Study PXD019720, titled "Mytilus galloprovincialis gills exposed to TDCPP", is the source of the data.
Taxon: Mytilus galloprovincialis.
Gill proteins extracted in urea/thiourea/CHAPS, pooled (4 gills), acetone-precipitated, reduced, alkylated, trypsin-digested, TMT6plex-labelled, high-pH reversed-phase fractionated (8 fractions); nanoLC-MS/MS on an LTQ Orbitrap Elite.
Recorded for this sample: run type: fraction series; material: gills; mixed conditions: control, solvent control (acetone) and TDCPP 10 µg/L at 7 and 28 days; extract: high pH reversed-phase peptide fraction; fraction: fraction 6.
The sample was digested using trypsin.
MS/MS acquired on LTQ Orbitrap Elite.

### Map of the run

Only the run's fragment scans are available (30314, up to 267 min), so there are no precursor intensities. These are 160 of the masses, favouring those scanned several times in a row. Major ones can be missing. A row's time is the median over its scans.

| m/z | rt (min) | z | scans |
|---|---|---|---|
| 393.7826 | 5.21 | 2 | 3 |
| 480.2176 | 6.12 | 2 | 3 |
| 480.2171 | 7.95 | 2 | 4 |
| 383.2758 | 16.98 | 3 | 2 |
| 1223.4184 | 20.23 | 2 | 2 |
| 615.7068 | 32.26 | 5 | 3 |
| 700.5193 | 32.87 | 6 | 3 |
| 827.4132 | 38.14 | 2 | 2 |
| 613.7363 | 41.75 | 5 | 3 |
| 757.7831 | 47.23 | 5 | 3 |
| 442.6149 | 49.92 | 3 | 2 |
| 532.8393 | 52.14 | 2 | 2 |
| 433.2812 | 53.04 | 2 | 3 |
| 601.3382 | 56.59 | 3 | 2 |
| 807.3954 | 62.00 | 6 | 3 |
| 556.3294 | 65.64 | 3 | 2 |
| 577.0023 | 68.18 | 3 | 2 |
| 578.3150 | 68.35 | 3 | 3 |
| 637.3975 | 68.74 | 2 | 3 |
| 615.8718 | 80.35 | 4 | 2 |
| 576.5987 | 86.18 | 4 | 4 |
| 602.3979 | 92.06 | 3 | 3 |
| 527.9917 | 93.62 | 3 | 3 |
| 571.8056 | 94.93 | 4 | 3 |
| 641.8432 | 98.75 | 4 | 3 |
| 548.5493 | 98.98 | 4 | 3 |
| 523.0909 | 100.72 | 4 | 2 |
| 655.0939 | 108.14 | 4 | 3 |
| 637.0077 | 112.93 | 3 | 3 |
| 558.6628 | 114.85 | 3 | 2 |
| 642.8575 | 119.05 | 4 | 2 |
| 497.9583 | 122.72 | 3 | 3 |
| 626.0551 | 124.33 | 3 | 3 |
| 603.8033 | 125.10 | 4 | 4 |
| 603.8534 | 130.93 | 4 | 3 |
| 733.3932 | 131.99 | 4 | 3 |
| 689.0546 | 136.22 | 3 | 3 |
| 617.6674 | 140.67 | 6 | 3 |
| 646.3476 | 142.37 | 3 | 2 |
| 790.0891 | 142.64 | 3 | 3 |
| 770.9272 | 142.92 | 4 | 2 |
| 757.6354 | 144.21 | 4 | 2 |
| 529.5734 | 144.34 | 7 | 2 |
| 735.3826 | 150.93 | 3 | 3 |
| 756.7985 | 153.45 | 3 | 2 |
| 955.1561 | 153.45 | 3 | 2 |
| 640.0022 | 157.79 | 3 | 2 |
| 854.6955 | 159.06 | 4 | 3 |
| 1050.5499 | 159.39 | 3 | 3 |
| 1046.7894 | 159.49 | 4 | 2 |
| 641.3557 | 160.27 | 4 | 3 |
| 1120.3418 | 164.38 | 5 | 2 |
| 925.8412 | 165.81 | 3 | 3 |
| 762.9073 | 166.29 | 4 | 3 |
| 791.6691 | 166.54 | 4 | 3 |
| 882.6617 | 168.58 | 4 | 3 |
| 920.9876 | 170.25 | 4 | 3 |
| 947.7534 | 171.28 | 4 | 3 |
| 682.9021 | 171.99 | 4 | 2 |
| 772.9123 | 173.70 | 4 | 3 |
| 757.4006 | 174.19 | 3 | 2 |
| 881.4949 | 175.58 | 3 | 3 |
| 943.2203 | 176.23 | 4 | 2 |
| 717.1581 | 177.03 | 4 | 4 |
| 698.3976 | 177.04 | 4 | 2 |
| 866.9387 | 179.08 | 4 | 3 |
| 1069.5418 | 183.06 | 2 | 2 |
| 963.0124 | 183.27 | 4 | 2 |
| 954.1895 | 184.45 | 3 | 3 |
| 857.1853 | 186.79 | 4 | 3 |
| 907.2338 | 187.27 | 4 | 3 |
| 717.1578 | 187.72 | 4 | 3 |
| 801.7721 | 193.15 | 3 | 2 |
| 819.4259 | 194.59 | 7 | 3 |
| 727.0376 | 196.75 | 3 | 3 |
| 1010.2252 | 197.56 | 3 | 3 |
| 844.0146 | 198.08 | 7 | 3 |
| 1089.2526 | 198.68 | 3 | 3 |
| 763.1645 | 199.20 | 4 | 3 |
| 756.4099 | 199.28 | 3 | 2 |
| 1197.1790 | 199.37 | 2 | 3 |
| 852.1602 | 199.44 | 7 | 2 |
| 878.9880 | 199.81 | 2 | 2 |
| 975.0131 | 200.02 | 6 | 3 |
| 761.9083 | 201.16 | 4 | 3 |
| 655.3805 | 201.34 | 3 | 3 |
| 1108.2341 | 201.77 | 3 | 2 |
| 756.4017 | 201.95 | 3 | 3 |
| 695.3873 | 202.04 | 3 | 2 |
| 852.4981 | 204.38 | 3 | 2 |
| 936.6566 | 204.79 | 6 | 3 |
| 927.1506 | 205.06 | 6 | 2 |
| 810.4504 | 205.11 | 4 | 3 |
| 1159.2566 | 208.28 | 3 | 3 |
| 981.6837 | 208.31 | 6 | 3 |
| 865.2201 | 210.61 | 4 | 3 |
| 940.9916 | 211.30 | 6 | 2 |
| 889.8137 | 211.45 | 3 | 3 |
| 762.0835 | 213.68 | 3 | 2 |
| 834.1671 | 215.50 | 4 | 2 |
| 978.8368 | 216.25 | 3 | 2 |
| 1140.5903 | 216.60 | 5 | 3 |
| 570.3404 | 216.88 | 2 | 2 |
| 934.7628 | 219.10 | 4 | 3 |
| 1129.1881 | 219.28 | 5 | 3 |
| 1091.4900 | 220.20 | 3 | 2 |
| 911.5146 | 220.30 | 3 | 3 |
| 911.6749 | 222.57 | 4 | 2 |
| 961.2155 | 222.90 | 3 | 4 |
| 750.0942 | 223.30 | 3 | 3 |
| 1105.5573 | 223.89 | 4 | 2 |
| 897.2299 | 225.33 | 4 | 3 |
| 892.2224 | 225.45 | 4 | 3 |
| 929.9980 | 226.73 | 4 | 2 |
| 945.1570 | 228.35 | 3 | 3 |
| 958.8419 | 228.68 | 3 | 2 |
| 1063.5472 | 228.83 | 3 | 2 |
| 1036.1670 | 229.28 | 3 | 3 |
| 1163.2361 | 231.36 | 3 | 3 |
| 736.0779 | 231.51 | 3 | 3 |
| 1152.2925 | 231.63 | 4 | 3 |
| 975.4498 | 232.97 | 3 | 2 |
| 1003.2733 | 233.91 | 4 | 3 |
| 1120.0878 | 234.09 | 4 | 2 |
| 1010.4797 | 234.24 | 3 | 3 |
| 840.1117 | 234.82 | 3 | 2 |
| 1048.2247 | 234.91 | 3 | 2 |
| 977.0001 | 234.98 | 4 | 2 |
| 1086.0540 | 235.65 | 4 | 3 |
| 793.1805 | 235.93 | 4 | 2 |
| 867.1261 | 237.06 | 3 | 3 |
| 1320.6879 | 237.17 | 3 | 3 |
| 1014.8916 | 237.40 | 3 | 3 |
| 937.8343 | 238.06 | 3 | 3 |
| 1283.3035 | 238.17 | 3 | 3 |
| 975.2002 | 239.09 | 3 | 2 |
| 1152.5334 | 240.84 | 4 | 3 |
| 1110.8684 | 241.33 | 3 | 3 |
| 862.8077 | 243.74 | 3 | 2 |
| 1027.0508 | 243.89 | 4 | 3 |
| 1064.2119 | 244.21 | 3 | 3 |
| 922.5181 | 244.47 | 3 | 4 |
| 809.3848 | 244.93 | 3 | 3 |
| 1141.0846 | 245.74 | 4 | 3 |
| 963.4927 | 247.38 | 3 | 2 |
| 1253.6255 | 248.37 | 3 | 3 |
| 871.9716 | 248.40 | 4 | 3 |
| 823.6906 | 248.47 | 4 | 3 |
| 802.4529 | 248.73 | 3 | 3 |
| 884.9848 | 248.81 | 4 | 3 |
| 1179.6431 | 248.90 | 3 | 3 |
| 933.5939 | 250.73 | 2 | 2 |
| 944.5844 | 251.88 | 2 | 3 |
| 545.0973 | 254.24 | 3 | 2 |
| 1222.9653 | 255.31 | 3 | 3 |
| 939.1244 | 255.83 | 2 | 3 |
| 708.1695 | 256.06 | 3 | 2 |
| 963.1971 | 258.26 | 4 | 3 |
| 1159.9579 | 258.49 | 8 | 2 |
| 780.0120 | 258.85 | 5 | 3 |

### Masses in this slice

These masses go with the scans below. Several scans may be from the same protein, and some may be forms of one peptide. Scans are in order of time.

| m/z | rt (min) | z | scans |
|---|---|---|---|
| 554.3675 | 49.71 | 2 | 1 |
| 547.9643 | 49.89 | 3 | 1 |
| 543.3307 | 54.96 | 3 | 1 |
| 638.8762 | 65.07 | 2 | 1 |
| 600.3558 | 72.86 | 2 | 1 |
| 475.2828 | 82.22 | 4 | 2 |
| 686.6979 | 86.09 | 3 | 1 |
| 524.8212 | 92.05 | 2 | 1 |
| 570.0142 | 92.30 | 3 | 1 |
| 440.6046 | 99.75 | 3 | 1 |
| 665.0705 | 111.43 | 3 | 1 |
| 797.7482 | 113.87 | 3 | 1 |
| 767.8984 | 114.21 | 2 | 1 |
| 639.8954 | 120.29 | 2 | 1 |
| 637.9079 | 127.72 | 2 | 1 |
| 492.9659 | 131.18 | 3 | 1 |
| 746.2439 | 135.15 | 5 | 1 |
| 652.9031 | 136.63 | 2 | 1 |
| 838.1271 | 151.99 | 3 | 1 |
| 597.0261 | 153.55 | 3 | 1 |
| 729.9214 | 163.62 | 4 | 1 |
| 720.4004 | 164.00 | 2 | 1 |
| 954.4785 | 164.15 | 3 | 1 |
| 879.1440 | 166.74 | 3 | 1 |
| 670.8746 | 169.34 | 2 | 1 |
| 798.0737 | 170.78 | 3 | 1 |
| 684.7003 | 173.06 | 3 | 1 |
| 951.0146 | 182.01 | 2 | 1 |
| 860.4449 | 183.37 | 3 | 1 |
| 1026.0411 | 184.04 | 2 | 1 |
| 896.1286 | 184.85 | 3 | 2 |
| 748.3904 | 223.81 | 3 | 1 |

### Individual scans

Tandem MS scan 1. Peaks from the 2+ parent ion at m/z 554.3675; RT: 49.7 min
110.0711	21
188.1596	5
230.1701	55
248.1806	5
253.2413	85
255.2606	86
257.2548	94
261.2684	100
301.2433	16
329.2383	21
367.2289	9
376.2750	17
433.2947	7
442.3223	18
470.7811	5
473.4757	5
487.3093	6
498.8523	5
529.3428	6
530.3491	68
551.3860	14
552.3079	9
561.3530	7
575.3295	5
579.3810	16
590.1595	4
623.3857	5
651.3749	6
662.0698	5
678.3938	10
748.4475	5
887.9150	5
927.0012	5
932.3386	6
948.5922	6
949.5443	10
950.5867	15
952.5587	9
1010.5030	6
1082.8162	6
Assignment: unknown

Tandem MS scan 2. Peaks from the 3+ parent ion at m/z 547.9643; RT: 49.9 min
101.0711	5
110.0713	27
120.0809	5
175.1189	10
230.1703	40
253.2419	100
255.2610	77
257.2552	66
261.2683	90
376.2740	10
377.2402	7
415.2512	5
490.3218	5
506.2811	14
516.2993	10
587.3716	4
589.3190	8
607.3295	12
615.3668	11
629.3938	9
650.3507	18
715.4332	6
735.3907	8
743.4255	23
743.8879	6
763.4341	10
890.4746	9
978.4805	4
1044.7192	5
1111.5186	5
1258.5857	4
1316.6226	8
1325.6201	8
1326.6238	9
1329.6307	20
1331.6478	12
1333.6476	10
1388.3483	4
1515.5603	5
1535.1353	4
Assignment: [TMT6plex]-FETQTC[Carbamidomethyl]NK[TMT6plex]R, 90%
Protein: Uncharacterized protein (MGAL_10B026103, A0A8B6G582)
Labelled peaks: cleaved tag (230.1703), b2 (506.2811), b3 (607.3295), y1 (175.1189), y3-NH3 (629.3938), y5-NH3 (890.4746), b4 (735.3907), b3-H2O (589.3190), b1 (377.2402), imm F (120.0809), imm Q (101.0711)

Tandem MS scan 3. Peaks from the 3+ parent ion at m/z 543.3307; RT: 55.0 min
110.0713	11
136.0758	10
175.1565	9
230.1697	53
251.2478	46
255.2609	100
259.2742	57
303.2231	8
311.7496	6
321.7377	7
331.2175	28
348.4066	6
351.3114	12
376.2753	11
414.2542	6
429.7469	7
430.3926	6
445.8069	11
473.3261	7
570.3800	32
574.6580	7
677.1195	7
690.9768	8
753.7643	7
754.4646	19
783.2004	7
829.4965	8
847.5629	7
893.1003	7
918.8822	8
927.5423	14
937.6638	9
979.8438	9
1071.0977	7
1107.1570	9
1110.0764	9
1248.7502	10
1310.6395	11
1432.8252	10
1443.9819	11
Assignment: no peptide assigned

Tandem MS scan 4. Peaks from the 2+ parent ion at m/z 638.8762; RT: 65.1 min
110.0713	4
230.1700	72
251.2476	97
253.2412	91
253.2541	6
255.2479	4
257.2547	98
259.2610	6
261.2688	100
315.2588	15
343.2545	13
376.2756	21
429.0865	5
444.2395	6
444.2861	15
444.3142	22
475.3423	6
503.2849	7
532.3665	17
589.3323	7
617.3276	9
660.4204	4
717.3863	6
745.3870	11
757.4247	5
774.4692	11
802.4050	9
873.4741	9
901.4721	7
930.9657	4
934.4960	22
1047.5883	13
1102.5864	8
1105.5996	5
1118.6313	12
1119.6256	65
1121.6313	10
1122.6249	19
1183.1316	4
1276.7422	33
Assignment: [TMT6plex]-IC[Carbamidomethyl]NQGVK[TMT6plex], 99%
Protein: Prolyl 4-hydroxylase (MGAL_10B069741, A0A8B6BNE1)
Labelled peaks: cleaved tag (230.1700), precursor (1276.7422), y6 (934.4960), y1 (376.2756), y3 (532.3665), a1 (315.2588), b1 (343.2545), b4 (745.3870), y5 (774.4692), b3 (617.3276), b5 (802.4050), b2 (503.2849), b6 (901.4721), a3 (589.3323), a4 (717.3863), y2 (475.3423), y4 (660.4204)

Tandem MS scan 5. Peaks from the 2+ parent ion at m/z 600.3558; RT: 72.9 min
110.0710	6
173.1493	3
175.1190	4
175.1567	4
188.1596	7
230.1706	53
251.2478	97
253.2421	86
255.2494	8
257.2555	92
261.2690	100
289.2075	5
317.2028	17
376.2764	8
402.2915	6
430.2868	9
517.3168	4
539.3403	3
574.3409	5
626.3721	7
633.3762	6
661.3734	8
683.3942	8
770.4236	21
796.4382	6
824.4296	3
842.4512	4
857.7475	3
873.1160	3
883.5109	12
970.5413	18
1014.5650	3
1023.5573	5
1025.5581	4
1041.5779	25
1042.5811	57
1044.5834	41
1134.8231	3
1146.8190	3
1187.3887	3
Assignment: [TMT6plex]-SLSGSYK[TMT6plex], 99%
Protein: Mannose-1-phosphate guanylyltransferase (MGAL_10B027712, A0A8B6DB59)
Labelled peaks: cleaved tag (230.1706), y5 (770.4236), b1 (317.2028), y6 (883.5109), b2 (430.2868), y1 (376.2764), y4 (683.3942), b5 (661.3734), y3 (626.3721), a6 (796.4382), a2 (402.2915), a5 (633.3762), b4 (574.3409), a1 (289.2075), b3 (517.3168), y2 (539.3403), b6 (824.4296)

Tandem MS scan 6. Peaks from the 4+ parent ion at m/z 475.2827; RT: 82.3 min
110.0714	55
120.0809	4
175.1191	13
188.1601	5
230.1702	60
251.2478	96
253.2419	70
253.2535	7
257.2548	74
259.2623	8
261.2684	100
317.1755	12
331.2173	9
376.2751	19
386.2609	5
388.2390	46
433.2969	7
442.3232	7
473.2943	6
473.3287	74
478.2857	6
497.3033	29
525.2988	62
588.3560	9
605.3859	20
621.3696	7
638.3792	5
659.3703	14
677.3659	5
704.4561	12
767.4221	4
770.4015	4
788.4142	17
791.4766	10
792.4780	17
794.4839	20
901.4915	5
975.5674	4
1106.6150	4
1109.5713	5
Assignment: [TMT6plex]-TGHLEWK[TMT6plex]DPK[TMT6plex], 99%
Protein: Vacuolar protein-sorting-associated protein 25 (MGAL_10B063747, A0A8B6C0Z9)
Labelled peaks: y2 (473.3287), b3 (525.2988), cleaved tag (230.1702), imm H (110.0714), b2 (388.2390), a3 (497.3033), y1 (376.2751), internal EWK[TMT6plex]D (788.4142), internal WK[TMT6plex]D (659.3703), b1 (331.2173), y3 (588.3560), b4 (638.3792), b5 (767.4221)

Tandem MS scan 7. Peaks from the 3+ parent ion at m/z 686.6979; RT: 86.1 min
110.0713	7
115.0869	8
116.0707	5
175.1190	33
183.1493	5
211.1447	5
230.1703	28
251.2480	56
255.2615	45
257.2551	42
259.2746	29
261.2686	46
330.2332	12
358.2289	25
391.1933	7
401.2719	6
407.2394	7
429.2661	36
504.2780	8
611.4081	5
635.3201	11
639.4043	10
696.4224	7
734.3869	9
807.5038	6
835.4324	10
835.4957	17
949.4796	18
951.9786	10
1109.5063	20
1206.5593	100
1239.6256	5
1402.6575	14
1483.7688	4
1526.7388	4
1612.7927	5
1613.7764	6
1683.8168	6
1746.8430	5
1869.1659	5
Assignment: [TMT6plex]-QAPLGRPC[Carbamidomethyl]NTVMLSER, 99%
Protein: Succinate--CoA ligase [ADP-forming] subunit beta, mitochondrial (MGAL_10B061959, A0A8B6DSZ3)
Labelled peaks: y10 (1206.5593), b2 (429.2661), y1 (175.1190), cleaved tag (230.1703), b1 (358.2289), y9 (1109.5063), y8 (949.4796), b6-NH3 (835.4957), y12-NH3 (1402.6575), a1 (330.2332), y5 (635.3201), b4 (639.4043), y7 (835.4324), y6 (734.3869), y4 (504.2780), y3 (391.1933), b5 (696.4224), a2 (401.2719), y15-NH3 (1683.8168), y14-NH3 (1612.7927), a4 (611.4081), internal PL-CO (183.1493), internal PL (211.1447)

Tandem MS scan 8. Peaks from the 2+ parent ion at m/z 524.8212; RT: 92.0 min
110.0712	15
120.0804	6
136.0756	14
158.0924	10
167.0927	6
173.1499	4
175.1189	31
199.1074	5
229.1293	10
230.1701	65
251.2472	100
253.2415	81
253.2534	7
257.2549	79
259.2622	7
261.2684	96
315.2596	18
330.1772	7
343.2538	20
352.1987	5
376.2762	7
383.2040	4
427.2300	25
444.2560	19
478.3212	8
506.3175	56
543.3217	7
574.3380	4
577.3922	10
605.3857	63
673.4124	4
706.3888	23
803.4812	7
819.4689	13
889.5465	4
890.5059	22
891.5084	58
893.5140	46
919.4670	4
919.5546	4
Assignment: [TMT6plex]-IYVPTAR, 80%; alternatively another sequence or form, 20%
Protein: IQ motif and ankyrin repeat domain-containing protein (MGAL_10B043420, A0A8B6H684), if the peptide is right
Labelled peaks: cleaved tag (230.1701), b3 (605.3857), b2 (506.3175), y1 (175.1189), y4-NH3 (427.2300), y6 (706.3888), b1 (343.2538), y4 (444.2560), a1 (315.2596), imm Y (136.0756), y2-NH3 (229.1293), y1-NH3 (158.0924), a3 (577.3922), a2 (478.3212), b5 (803.4812), y5 (543.3217), y3-NH3 (330.1772)

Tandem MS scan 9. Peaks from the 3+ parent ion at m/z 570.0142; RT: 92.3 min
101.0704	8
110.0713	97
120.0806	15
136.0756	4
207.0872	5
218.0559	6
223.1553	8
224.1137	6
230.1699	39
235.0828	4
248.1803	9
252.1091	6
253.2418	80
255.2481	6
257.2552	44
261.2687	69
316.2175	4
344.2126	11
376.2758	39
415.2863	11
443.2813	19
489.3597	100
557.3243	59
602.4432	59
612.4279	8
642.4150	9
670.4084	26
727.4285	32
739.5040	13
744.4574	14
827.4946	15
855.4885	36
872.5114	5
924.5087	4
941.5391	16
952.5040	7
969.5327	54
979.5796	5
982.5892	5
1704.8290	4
Assignment: [TMT6plex]-NVNLGQNHILK[TMT6plex], 99%
Protein: Putative C1q domain containing protein MgC1q11 (MgC1q11, F0V448)
Labelled peaks: y2 (489.3597), imm H (110.0713), y3 (602.4432), b3 (557.3243), b7 (969.5327), y1 (376.2758), cleaved tag (230.1699), b6 (855.4885), b5 (727.4285), b4 (670.4084), b2 (443.2813), a7 (941.5391), a6 (827.4946), y4 (739.5040), b1 (344.2126), a2 (415.2863), a4 (642.4150), imm Q (101.0704), b7-NH3 (952.5040), internal NH (252.1091), internal NH-CO (224.1137), a1 (316.2175)

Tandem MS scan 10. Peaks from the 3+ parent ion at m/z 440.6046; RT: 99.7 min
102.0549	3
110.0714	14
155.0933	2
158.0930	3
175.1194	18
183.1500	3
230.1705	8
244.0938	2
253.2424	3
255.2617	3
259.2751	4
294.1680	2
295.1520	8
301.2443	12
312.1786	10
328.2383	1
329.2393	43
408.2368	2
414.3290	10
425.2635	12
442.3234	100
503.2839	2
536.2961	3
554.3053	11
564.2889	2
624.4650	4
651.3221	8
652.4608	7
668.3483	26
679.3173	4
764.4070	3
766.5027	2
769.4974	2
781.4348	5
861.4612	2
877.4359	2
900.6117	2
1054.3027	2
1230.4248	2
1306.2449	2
Assignment: [TMT6plex]-VIPLNELHR, 99%
Protein: MIB/HERC2 domain-containing protein (MGAL_10B074151, A0A8B6D8A7)
Labelled peaks: b2 (442.3234), b1 (329.2393), y5 (668.3483), y1 (175.1194), imm H (110.0714), y3 (425.2635), a1 (301.2443), y4 (554.3053), y2 (312.1786), a2 (414.3290), y5-NH3 (651.3221), cleaved tag (230.1705), y2-NH3 (295.1520), b4 (652.4608), y6 (781.4348), a4 (624.4650), imm E (102.0549), y4-H2O (536.2961), y1-NH3 (158.0930), y6-NH3 (764.4070), y2-H2O (294.1680), y7-NH3 (861.4612), b5 (766.5027), y3-NH3 (408.2368), internal NE (244.0938)

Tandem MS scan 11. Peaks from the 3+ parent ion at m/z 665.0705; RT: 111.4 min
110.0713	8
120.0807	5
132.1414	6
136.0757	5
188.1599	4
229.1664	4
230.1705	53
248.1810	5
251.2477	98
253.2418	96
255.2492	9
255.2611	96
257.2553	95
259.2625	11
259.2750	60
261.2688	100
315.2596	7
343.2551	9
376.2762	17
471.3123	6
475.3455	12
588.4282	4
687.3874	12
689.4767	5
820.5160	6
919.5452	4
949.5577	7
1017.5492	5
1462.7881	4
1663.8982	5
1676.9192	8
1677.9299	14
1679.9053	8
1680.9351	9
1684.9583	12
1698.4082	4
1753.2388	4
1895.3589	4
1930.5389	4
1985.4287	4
Assignment: [TMT6plex]-LQTDK[TMT6plex]EMTIVK[TMT6plex], 90%
Protein: ESCRT-I complex subunit VPS37 (MGAL_10B049368, A0A8B6BI96)
Labelled peaks: cleaved tag (230.1705), y1 (376.2762), b4 (687.3874), y2 (475.3455), b1 (343.2551), y6 (949.5577), a1 (315.2596), b2 (471.3123), y5 (820.5160), y4 (689.4767), y3 (588.4282)

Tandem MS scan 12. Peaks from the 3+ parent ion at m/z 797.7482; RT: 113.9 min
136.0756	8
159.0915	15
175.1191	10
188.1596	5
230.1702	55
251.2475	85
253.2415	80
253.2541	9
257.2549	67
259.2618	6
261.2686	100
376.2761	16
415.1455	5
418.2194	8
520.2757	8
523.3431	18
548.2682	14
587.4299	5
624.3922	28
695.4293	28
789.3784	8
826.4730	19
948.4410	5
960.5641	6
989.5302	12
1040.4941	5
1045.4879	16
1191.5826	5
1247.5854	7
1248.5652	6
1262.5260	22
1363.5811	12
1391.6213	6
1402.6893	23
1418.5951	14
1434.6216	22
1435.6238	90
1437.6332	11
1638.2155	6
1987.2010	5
Assignment: [TMT6plex]-K[TMT6plex]SGPC[Carbamidomethyl]PDSDYMATFK[TMT6plex], 99%
Protein: Uncharacterized protein (MGAL_10B026103, A0A8B6G582)
Labelled peaks: cleaved tag (230.1702), y3 (624.3922), y4 (695.4293), b9 (1402.6893), y5 (826.4730), y2 (523.3431), y1 (376.2761), y6 (989.5302), imm Y (136.0756), b1 (587.4299), y8 (1191.5826)
Probable co-eluting peptide: [TMT6plex]-TGC[Carbamidomethyl]PSGWAEGWR (2+), giving y1 (175.1191), y3 (418.2194), b3 (548.2682), b6 (789.3784), y9 (1045.4879)

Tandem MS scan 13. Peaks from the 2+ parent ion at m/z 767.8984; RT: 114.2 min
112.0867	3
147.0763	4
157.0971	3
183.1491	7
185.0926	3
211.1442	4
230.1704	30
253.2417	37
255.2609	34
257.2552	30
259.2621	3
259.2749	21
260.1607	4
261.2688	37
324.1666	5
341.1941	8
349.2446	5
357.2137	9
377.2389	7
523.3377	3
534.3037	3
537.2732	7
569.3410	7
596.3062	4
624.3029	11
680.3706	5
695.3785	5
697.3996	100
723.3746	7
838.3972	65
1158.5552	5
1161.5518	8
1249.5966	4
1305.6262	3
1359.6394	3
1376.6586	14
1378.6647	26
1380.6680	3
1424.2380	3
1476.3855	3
Assignment: [TMT6plex]-FC[Carbamidomethyl]SVDPSRPLQ, 99%
Protein: Link domain-containing protein (MGAL_10B058414, A0A8B6BRW7)
Labelled peaks: y6 (697.3996), b5 (838.3972), cleaved tag (230.1704), b3 (624.3029), y3 (357.2137), internal PSR (341.1941), b8-NH3 (1161.5518), b1 (377.2389), internal PL-CO (183.1491), b2 (537.2732), b4 (723.3746), y10 (1158.5552), a1 (349.2446), a4 (695.3785), y6-NH3 (680.3706), a3 (596.3062), internal PL (211.1442), y1 (147.0763), y2 (260.1607), internal PS (185.0926), internal PS-CO (157.0971), imm R-NH3 (112.0867)

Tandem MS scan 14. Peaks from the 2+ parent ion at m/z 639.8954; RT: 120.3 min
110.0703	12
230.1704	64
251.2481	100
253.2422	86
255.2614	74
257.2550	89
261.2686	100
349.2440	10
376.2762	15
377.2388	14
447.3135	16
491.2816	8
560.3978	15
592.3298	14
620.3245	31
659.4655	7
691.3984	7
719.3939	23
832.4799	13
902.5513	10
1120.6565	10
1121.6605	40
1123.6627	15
Assignment: [TMT6plex]-FNEVLAK[TMT6plex], 99%
Protein: 26S proteasome regulatory subunit RPN3 (MGAL_10B088474, A0A8B6GHX0)
Labelled peaks: cleaved tag (230.1704), b3 (620.3245), b4 (719.3939), y2 (447.3135), y3 (560.3978), y1 (376.2762), b1 (377.2388), a3 (592.3298), b5 (832.4799), y6 (902.5513), a1 (349.2440), b2 (491.2816), a4 (691.3984), y4 (659.4655)

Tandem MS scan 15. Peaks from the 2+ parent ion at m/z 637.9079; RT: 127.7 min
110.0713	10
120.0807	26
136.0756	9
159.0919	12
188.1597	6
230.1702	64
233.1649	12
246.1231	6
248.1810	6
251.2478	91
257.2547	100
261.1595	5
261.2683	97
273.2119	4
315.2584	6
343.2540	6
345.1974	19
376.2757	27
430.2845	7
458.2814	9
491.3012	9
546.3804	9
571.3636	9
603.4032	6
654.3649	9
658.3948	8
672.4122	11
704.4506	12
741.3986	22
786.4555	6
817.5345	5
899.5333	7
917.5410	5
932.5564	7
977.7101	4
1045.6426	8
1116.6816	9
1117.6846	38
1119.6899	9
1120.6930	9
Assignment: [TMT6plex]-IDLTNLK[TMT6plex], 75%; alternatively [TMT6plex]-DILSAGLK[TMT6plex], 10%; alternatively another sequence or form, 15%
Labelled peaks (top candidate): cleaved tag (230.1702), y1 (376.2757), y4 (704.4506), b4 (672.4122), b3 (571.3636), b2 (458.2814), a2 (430.2845), b6 (899.5333), y6 (932.5564), b5 (786.4555), b1 (343.2540), a1 (315.2584), y3 (603.4032), y5 (817.5345)

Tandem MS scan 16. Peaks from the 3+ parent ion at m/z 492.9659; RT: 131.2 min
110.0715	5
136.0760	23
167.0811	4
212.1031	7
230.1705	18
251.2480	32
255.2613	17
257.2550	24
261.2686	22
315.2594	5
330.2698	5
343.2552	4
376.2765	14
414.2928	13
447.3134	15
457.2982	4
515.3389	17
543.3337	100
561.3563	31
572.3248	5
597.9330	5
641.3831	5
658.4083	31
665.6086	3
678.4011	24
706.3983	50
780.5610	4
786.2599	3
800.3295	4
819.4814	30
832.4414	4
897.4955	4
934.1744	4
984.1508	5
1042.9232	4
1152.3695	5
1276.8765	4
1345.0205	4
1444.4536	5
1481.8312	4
Assignment: [TMT6plex]-LAEYLPNAK[TMT6plex], 99%
Protein: Methyltransferase domain-containing protein (MGAL_10B077778, A0A8B6DHM6)
Labelled peaks: b3 (543.3337), b4 (706.3983), y3 (561.3563), y4 (658.4083), b5 (819.4814), a4 (678.4011), imm Y (136.0760), cleaved tag (230.1705), a3 (515.3389), y2 (447.3134), y1 (376.2765), b2 (414.2928), internal PN (212.1031), y4-NH3 (641.3831), a1 (315.2594), b1 (343.2552)

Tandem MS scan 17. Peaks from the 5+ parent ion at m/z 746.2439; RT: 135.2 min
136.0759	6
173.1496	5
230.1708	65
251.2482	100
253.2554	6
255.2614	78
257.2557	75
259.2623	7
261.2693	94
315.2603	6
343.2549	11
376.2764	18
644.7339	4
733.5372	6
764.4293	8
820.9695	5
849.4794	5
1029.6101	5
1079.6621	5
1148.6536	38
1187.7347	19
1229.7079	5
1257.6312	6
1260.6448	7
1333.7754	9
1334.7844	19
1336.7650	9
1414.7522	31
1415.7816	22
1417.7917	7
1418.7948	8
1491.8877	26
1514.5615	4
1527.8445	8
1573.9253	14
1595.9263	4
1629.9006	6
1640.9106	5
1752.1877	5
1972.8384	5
Assignment: [TMT6plex]-VK[TMT6plex]ETGYYDLLGVK[TMT6plex]PTSTPDEIK[TMT6plex]K[TMT6plex], 90%
Protein: DnaJ homolog subfamily A member 1 (MGAL_10B072769, A0A8B6BTV6)
Labelled peaks: cleaved tag (230.1708), b8 (1414.7522), y6 (1187.7347), y1 (376.2764), y10 (1573.9253), b9++ (764.4293), b9 (1527.8445), y2 (733.5372), imm Y (136.0759), b11++ (849.4794), b10 (1640.9106), b10++ (820.9695)

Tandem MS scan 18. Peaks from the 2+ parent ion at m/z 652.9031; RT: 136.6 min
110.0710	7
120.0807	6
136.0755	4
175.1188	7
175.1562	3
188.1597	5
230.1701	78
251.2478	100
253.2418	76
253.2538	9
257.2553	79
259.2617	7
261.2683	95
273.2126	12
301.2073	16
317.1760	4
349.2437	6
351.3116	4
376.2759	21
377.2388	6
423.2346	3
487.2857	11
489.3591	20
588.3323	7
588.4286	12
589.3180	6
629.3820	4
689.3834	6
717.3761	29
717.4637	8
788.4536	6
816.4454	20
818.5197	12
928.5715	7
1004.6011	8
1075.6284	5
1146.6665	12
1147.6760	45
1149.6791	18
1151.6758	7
Assignment: [TMT6plex]-AWTEVLK[TMT6plex], 99%
Protein: Dynein heavy chain 1, cytosolic (MGAL_10B092103, A0A8B6BSM2)
Labelled peaks: cleaved tag (230.1701), b4 (717.3761), y1 (376.2759), y2 (489.3591), b5 (816.4454), b1 (301.2073), a1 (273.2126), y5 (818.5197), y3 (588.4286), b2 (487.2857), y6 (1004.6011), y4 (717.4637), b3 (588.3323), a4 (689.3834), a5 (788.4536)

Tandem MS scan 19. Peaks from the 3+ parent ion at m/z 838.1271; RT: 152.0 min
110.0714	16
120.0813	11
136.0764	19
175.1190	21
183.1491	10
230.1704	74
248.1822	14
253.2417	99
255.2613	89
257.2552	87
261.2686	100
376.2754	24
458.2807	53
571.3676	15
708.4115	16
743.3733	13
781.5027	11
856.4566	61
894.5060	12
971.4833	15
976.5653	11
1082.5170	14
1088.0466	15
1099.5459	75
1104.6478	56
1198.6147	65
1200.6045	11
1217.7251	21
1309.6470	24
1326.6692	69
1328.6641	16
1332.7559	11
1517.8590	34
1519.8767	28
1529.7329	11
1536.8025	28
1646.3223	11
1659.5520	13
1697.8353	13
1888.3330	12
Assignment: [TMT6plex]-K[TMT6plex]QTC[Carbamidomethyl]PIQVQDLYEYIR, 99%
Protein: protein-tyrosine-phosphatase (MGAL_10B063525, A0A8B6HSU3)
Labelled peaks: y8 (1099.5459), cleaved tag (230.1704), y10 (1326.6692), y9 (1198.6147), y6 (856.4566), y12 (1536.8025), y10-NH3 (1309.6470), y1 (175.1190), imm Y (136.0764), y7 (971.4833), y8-NH3 (1082.5170), y5 (743.3733), b4 (976.5653)

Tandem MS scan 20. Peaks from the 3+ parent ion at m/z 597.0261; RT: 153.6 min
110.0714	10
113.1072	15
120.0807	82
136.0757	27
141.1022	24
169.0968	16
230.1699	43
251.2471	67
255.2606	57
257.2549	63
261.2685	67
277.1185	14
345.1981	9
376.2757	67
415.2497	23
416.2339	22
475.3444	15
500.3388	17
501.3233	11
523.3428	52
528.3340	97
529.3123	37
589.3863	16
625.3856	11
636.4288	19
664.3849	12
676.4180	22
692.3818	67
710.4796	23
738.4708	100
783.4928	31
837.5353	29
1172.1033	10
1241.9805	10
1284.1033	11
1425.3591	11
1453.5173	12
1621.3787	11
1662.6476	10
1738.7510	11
Assignment: [TMT6plex]-ANLPIVFESNVK[TMT6plex], 99%
Protein: Calponin-homology (CH) domain-containing protein (MGAL_10B049291, A0A8B6DES3)
Labelled peaks: b5 (738.4708), b3 (528.3340), imm F (120.0807), y1 (376.2757), cleaved tag (230.1699), b6 (837.5353), b2 (415.2497), a5 (710.4796), y4 (676.4180), a3 (500.3388), y3 (589.3863), y2 (475.3444), b4 (625.3856)

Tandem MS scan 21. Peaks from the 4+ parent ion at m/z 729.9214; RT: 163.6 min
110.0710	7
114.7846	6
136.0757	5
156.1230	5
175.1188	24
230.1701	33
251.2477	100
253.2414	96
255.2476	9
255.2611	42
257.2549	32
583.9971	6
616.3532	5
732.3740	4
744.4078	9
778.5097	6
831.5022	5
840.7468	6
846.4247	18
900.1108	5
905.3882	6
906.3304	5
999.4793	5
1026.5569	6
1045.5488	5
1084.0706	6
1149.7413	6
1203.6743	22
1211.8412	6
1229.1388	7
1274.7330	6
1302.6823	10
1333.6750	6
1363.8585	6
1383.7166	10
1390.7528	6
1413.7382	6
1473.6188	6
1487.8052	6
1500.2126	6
Assignment: [TMT6plex]-K[TMT6plex]DEWLELDLIK[TMT6plex]NNNMVVR, 90%
Protein: Putative C1q domain containing protein MgC1q11 (MgC1q11, F0V448)
Labelled peaks: cleaved tag (230.1701), y1 (175.1188), y8 (1203.6743), y7 (846.4247), b8++ (744.4078), b8 (1487.8052), b3 (831.5022), y6 (732.3740)

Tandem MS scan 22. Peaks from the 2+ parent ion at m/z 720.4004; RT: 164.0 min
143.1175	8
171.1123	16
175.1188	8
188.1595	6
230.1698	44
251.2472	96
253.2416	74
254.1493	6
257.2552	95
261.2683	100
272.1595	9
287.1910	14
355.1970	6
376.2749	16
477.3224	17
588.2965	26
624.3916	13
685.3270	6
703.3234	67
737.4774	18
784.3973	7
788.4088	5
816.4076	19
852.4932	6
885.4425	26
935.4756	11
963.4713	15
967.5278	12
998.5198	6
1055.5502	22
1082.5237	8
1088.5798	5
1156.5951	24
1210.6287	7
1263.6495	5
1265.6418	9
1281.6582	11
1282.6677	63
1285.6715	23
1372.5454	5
Assignment: [TMT6plex]-GWDDLFTK[TMT6plex], 99%
Protein: Dynein heavy chain 1, cytosolic (MGAL_10B092103, A0A8B6BSM2)
Labelled peaks: b4 (703.3234), cleaved tag (230.1698), b3 (588.2965), b5 (816.4076), y4 (737.4774), y2 (477.3224), y1 (376.2749), b6 (963.4713), b1 (287.1910), y3 (624.3916), y6 (967.5278), a6 (935.4756), y5 (852.4932), a5 (788.4088)

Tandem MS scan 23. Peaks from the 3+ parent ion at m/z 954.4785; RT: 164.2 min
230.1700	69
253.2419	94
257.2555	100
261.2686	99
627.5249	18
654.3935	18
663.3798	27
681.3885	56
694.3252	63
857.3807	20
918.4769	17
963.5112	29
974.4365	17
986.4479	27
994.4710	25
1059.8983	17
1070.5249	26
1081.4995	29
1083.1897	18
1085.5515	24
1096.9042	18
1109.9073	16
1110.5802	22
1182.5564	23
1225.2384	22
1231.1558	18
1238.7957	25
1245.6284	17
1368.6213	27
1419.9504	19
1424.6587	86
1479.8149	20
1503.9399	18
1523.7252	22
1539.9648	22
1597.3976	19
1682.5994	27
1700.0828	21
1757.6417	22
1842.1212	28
Assignment: [TMT6plex]-LHGGSPANFLDVGGGATSNQVMEAFR, 90%
Protein: Succinate--CoA ligase [ADP-forming] subunit beta, mitochondrial (MGAL_10B061959, A0A8B6DSZ3)
Labelled peaks: y14 (1424.6587), cleaved tag (230.1700), b5 (681.3885), y9 (1081.4995), b8 (963.5112), b5-H2O (663.3798), y8 (994.4710), y10 (1182.5564), y15 (1523.7252), b9 (1110.5802)

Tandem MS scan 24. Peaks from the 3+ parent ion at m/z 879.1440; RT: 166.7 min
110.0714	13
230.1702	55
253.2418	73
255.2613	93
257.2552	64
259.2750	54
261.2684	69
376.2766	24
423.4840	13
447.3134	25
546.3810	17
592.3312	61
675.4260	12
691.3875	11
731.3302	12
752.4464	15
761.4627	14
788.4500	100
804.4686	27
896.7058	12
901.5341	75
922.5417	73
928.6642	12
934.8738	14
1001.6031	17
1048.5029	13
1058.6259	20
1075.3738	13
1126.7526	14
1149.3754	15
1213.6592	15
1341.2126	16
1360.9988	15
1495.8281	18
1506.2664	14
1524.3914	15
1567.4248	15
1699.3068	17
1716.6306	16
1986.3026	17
Assignment: [TMT6plex]-SFAGPVLVGSSQGGMNIEEVAK[TMT6plex], 90%
Protein: Succinate--CoA ligase [ADP-forming] subunit beta, mitochondrial (MGAL_10B061959, A0A8B6DSZ3)
Labelled peaks: b6 (788.4500), b7 (901.5341), b4 (592.3312), cleaved tag (230.1702), y5 (804.4686), y2 (447.3134), y1 (376.2766), y3 (546.3810), y4 (675.4260)

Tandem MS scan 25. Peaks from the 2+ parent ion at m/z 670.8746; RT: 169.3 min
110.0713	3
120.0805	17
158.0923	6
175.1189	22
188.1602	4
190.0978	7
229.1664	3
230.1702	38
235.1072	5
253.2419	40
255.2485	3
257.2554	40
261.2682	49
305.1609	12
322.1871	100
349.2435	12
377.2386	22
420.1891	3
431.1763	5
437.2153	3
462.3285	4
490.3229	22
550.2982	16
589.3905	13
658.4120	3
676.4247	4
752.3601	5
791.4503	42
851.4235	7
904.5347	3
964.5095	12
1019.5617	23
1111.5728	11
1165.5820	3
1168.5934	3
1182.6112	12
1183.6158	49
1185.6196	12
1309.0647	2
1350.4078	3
Assignment: [TMT6plex]-FLVSDIDFR, 99%
Protein: Link domain-containing protein (MGAL_10B058414, A0A8B6BRW7)
Labelled peaks: y2 (322.1871), b5 (791.4503), cleaved tag (230.1702), b7 (1019.5617), b1 (377.2386), b2 (490.3229), y1 (175.1189), imm F (120.0805), y4 (550.2982), b3 (589.3905), y8 (964.5095), a1 (349.2435), y2-NH3 (305.1609), y7 (851.4235), y1-NH3 (158.0923), y6 (752.3601), internal SDID (431.1763), b4 (676.4247), a2 (462.3285), b4-H2O (658.4120), y3-NH3 (420.1891), y3 (437.2153), b6 (904.5347)

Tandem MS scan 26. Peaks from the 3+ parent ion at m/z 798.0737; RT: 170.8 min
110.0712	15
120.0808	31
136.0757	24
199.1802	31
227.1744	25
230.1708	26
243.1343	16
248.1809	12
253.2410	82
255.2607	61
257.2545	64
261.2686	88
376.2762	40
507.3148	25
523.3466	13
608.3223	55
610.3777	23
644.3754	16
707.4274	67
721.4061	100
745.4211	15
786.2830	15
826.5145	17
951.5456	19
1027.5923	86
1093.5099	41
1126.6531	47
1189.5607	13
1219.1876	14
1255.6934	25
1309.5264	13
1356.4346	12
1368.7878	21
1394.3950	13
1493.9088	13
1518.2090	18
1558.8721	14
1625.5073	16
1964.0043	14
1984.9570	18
Assignment: [TMT6plex]-SQYLPC[Carbamidomethyl]DYNAPFPSFK[TMT6plex], 99%
Protein: Link domain-containing protein (MGAL_10B058414, A0A8B6BRW7)
Labelled peaks: b4 (721.4061), y4 (707.4274), b3 (608.3223), b7 (1093.5099), y1 (376.2762), imm F (120.0808), cleaved tag (230.1708), imm Y (136.0757), y3 (610.3777), y6 (951.5456), y2 (523.3466)

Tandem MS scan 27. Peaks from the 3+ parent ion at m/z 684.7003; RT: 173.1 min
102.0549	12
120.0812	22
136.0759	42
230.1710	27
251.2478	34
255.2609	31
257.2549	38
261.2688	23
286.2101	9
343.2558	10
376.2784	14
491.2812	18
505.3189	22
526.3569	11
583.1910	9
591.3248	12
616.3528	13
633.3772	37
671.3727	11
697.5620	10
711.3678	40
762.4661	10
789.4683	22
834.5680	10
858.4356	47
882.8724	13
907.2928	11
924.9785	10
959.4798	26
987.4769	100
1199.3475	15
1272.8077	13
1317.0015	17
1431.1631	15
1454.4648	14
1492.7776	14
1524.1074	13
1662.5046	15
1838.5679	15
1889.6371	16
Assignment: [TMT6plex]-FNYGFEYLGVQEK[TMT6plex], 99%
Protein: Dynein heavy chain 1, cytosolic (MGAL_10B092103, A0A8B6BSM2)
Labelled peaks: b6 (987.4769), b5 (858.4356), imm Y (136.0759), b4 (711.3678), y3 (633.3772), cleaved tag (230.1710), a6 (959.4798), y5 (789.4683), y2 (505.3189), imm F (120.0812), b2 (491.2812), y1 (376.2784), y3-NH3 (616.3528), imm E (102.0549), y9++ (671.3727)

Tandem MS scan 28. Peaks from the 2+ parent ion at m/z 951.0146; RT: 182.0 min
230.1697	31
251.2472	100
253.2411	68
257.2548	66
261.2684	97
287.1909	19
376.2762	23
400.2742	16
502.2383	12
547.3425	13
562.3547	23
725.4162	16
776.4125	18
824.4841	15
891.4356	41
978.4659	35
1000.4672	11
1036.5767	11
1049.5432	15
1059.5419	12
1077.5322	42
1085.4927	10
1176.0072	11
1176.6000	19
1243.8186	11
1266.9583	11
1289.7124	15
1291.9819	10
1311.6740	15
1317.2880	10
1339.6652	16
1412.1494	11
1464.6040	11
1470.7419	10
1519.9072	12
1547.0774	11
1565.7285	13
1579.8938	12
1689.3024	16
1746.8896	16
Assignment: [TMT6plex]-GLFGGDDSVVYWK[TMT6plex], 99%
Protein: Calponin-homology (CH) domain-containing protein (MGAL_10B049291, A0A8B6DES3)
Labelled peaks: b9 (1077.5322), b7 (891.4356), b8 (978.4659), cleaved tag (230.1697), y1 (376.2762), y2 (562.3547), b1 (287.1909), b10 (1176.6000), b6 (776.4125), b2 (400.2742), b11 (1339.6652), y3 (725.4162), y4 (824.4841), a11 (1311.6740), a9 (1049.5432), b3 (547.3425), b9-H2O (1059.5419)

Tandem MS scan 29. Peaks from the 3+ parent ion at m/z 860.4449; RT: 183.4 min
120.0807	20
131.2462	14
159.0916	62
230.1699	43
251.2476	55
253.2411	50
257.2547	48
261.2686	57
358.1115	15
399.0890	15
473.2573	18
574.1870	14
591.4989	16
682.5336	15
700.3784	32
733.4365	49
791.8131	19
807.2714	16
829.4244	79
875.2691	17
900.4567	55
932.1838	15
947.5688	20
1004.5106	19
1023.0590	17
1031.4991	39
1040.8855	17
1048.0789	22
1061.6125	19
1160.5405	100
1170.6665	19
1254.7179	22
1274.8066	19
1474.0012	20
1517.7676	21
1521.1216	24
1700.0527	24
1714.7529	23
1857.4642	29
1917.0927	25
Assignment: [TMT6plex]-GEGLNEAMEWTANTLTQQK[TMT6plex], 99%
Protein: ADP-ribosylation factor-like protein 1 (MGAL_10B028181, A0A8B6F0T5)
Labelled peaks: b9 (1160.5405), b6 (829.4244), imm W (159.0916), b7 (900.4567), y4 (733.4365), cleaved tag (230.1699), b8 (1031.4991), b5 (700.3784), y6 (947.5688), y7 (1061.6125), b3 (473.2573)

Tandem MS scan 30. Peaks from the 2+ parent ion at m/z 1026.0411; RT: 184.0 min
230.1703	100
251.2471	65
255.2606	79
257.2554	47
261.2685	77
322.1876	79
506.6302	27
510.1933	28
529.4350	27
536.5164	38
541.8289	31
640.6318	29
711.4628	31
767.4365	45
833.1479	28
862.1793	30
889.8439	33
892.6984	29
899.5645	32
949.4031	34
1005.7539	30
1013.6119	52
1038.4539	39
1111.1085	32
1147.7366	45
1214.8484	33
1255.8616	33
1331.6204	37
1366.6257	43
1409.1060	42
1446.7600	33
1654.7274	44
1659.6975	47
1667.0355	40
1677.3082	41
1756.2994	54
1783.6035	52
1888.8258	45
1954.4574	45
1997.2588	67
Assignment: [TMT6plex]-IQLTITNPFNEGGDFR, 90%
Protein: Calponin-homology (CH) domain-containing protein (MGAL_10B049291, A0A8B6DES3)
Labelled peaks: cleaved tag (230.1703), y2 (322.1876), b7 (1013.6119), y12 (1366.6257), y9 (1038.4539), b6 (899.5645)

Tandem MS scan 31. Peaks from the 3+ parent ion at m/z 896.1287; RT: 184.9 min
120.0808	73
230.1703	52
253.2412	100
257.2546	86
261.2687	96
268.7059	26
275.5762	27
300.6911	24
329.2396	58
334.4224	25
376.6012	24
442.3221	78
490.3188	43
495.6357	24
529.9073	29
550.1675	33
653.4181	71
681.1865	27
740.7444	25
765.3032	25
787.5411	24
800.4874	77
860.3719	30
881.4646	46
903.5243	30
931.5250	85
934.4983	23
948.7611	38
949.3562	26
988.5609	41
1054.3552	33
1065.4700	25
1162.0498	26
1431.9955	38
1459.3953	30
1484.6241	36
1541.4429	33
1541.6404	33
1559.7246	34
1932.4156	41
Assignment: [TMT6plex]-VIPNFMIQGGDFEQGNGYGGK[TMT6plex], 90%
Protein: Peptidyl-prolyl cis-trans isomerase (MGAL_10B049329, A0A8B6FRF5)
Labelled peaks: b6 (931.5250), b2 (442.3221), b5 (800.4874), imm F (120.0808), b4 (653.4181), b1 (329.2396), cleaved tag (230.1703), y7 (881.4646), y3 (490.3188)

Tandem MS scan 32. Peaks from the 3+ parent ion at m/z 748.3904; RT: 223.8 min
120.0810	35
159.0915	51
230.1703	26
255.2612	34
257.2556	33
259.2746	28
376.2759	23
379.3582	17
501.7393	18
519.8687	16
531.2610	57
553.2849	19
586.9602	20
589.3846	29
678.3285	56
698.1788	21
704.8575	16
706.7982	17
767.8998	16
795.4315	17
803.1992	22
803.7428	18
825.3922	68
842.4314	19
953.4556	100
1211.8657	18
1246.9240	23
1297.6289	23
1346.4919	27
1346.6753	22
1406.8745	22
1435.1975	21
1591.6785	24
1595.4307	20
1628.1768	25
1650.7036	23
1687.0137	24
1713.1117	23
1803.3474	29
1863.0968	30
Assignment: [TMT6plex]-DADFFQWLC[Carbamidomethyl]IENVK[TMT6plex], 90%
Protein: EGF-like domain-containing protein (MGAL_10B091762, A0A8B6FPC9)
Labelled peaks: b6 (953.4556), b5 (825.3922), b3 (531.2610), b4 (678.3285), imm W (159.0915), imm F (120.0810), y3 (589.3846), cleaved tag (230.1703), y1 (376.2759)

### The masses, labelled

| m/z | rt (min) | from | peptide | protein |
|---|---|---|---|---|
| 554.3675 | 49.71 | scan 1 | no label | - |
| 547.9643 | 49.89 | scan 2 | [TMT6plex]-FETQTC[Carbamidomethyl]NK[TMT6plex]R | Uncharacterized protein (A0A8B6G582) |
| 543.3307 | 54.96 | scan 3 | no label | - |
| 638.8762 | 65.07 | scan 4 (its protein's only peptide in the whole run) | [TMT6plex]-IC[Carbamidomethyl]NQGVK[TMT6plex] | Prolyl 4-hydroxylase (A0A8B6BNE1) (rests on one peptide) |
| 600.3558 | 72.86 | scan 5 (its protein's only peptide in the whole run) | [TMT6plex]-SLSGSYK[TMT6plex] | Mannose-1-phosphate guanylyltransferase (A0A8B6DB59) (rests on one peptide) |
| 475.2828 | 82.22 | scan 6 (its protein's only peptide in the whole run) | [TMT6plex]-TGHLEWK[TMT6plex]DPK[TMT6plex] | Vacuolar protein-sorting-associated protein 25 (A0A8B6C0Z9) (rests on one peptide) |
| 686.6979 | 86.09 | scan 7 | [TMT6plex]-QAPLGRPC[Carbamidomethyl]NTVMLSER | Succinate--CoA ligase [ADP-forming] subunit beta, mitochondrial (A0A8B6DSZ3) |
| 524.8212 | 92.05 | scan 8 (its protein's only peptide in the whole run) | [TMT6plex]-IYVPTAR (uncertain) | IQ motif and ankyrin repeat domain-containing protein (A0A8B6H684), if the peptide is right (rests on one peptide) |
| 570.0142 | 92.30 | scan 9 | [TMT6plex]-NVNLGQNHILK[TMT6plex] | MgC1q11 |
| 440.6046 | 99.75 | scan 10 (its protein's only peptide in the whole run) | [TMT6plex]-VIPLNELHR | MIB/HERC2 domain-containing protein (A0A8B6D8A7) (rests on one peptide) |
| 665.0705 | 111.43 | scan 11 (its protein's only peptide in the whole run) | [TMT6plex]-LQTDK[TMT6plex]EMTIVK[TMT6plex] | ESCRT-I complex subunit VPS37 (A0A8B6BI96) (rests on one peptide) |
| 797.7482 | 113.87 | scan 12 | [TMT6plex]-K[TMT6plex]SGPC[Carbamidomethyl]PDSDYMATFK[TMT6plex] | Uncharacterized protein (A0A8B6G582) |
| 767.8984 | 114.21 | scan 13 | [TMT6plex]-FC[Carbamidomethyl]SVDPSRPLQ | Link domain-containing protein (A0A8B6BRW7) |
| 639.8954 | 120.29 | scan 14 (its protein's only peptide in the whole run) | [TMT6plex]-FNEVLAK[TMT6plex] | 26S proteasome regulatory subunit RPN3 (A0A8B6GHX0) (rests on one peptide) |
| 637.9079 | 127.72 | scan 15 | [TMT6plex]-IDLTNLK[TMT6plex] (uncertain) | - |
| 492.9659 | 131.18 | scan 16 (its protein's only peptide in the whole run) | [TMT6plex]-LAEYLPNAK[TMT6plex] | Methyltransferase domain-containing protein (A0A8B6DHM6) (rests on one peptide) |
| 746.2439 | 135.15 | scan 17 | [TMT6plex]-VK[TMT6plex]ETGYYDLLGVK[TMT6plex]PTSTPDEIK[TMT6plex]K[TMT6plex] | DnaJ homolog subfamily A member 1 (A0A8B6BTV6) |
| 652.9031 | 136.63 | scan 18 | [TMT6plex]-AWTEVLK[TMT6plex] | Dynein heavy chain 1, cytosolic (A0A8B6BSM2) |
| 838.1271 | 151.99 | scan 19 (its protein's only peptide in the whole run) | [TMT6plex]-K[TMT6plex]QTC[Carbamidomethyl]PIQVQDLYEYIR | protein-tyrosine-phosphatase (A0A8B6HSU3) (rests on one peptide) |
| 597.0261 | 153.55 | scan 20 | [TMT6plex]-ANLPIVFESNVK[TMT6plex] | Calponin-homology (CH) domain-containing protein (A0A8B6DES3) |
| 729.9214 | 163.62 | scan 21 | [TMT6plex]-K[TMT6plex]DEWLELDLIK[TMT6plex]NNNMVVR | MgC1q11 |
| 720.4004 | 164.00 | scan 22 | [TMT6plex]-GWDDLFTK[TMT6plex] | Dynein heavy chain 1, cytosolic (A0A8B6BSM2) |
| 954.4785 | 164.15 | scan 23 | [TMT6plex]-LHGGSPANFLDVGGGATSNQVMEAFR | Succinate--CoA ligase [ADP-forming] subunit beta, mitochondrial (A0A8B6DSZ3) |
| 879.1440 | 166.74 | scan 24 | [TMT6plex]-SFAGPVLVGSSQGGMNIEEVAK[TMT6plex] | Succinate--CoA ligase [ADP-forming] subunit beta, mitochondrial (A0A8B6DSZ3) |
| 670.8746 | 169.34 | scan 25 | [TMT6plex]-FLVSDIDFR | Link domain-containing protein (A0A8B6BRW7) |
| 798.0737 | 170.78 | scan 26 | [TMT6plex]-SQYLPC[Carbamidomethyl]DYNAPFPSFK[TMT6plex] | Link domain-containing protein (A0A8B6BRW7) |
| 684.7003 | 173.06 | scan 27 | [TMT6plex]-FNYGFEYLGVQEK[TMT6plex] | Dynein heavy chain 1, cytosolic (A0A8B6BSM2) |
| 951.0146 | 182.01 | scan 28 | [TMT6plex]-GLFGGDDSVVYWK[TMT6plex] | Calponin-homology (CH) domain-containing protein (A0A8B6DES3) |
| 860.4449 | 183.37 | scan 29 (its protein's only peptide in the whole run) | [TMT6plex]-GEGLNEAMEWTANTLTQQK[TMT6plex] | ADP-ribosylation factor-like protein 1 (A0A8B6F0T5) (rests on one peptide) |
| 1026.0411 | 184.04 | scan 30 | [TMT6plex]-IQLTITNPFNEGGDFR | Calponin-homology (CH) domain-containing protein (A0A8B6DES3) |
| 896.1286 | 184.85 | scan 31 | [TMT6plex]-VIPNFMIQGGDFEQGNGYGGK[TMT6plex] | Peptidyl-prolyl cis-trans isomerase (A0A8B6FRF5) |
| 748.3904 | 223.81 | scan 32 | [TMT6plex]-DADFFQWLC[Carbamidomethyl]IENVK[TMT6plex] | EGF-like domain-containing protein (A0A8B6FPC9) |

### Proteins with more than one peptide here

- Scans 2 and 12: 2 peptides of Uncharacterized protein (MGAL_10B026103, A0A8B6G582). These scans cover residues 48-62 and 343-351 of its 1096 residues.
- Scans 7, 23 and 24: 3 peptides of Succinate--CoA ligase [ADP-forming] subunit beta, mitochondrial (MGAL_10B061959, A0A8B6DSZ3). These scans cover residues 153-168, 184-205 and 357-382 of its 483 residues.
- Scans 9 and 21: 2 peptides of Putative C1q domain containing protein MgC1q11 (MgC1q11, F0V448). These scans cover residues 65-75 and 113-130 of its 179 residues.
- Scans 13, 25 and 26: 3 peptides of Link domain-containing protein (MGAL_10B058414, A0A8B6BRW7). These scans cover residues 306-321, 353-361 and 927-937 of its 1078 residues.
- Scans 18, 22 and 27: 3 peptides of Dynein heavy chain 1, cytosolic (MGAL_10B092103, A0A8B6BSM2). These scans cover residues 808-814, 1378-1385 and 1732-1744 of its 2033 residues.
- Scans 20, 28 and 30: 3 peptides of Calponin-homology (CH) domain-containing protein (MGAL_10B049291, A0A8B6DES3). These scans cover residues 772-783, 2003-2018 and 2169-2181 of its 2784 residues.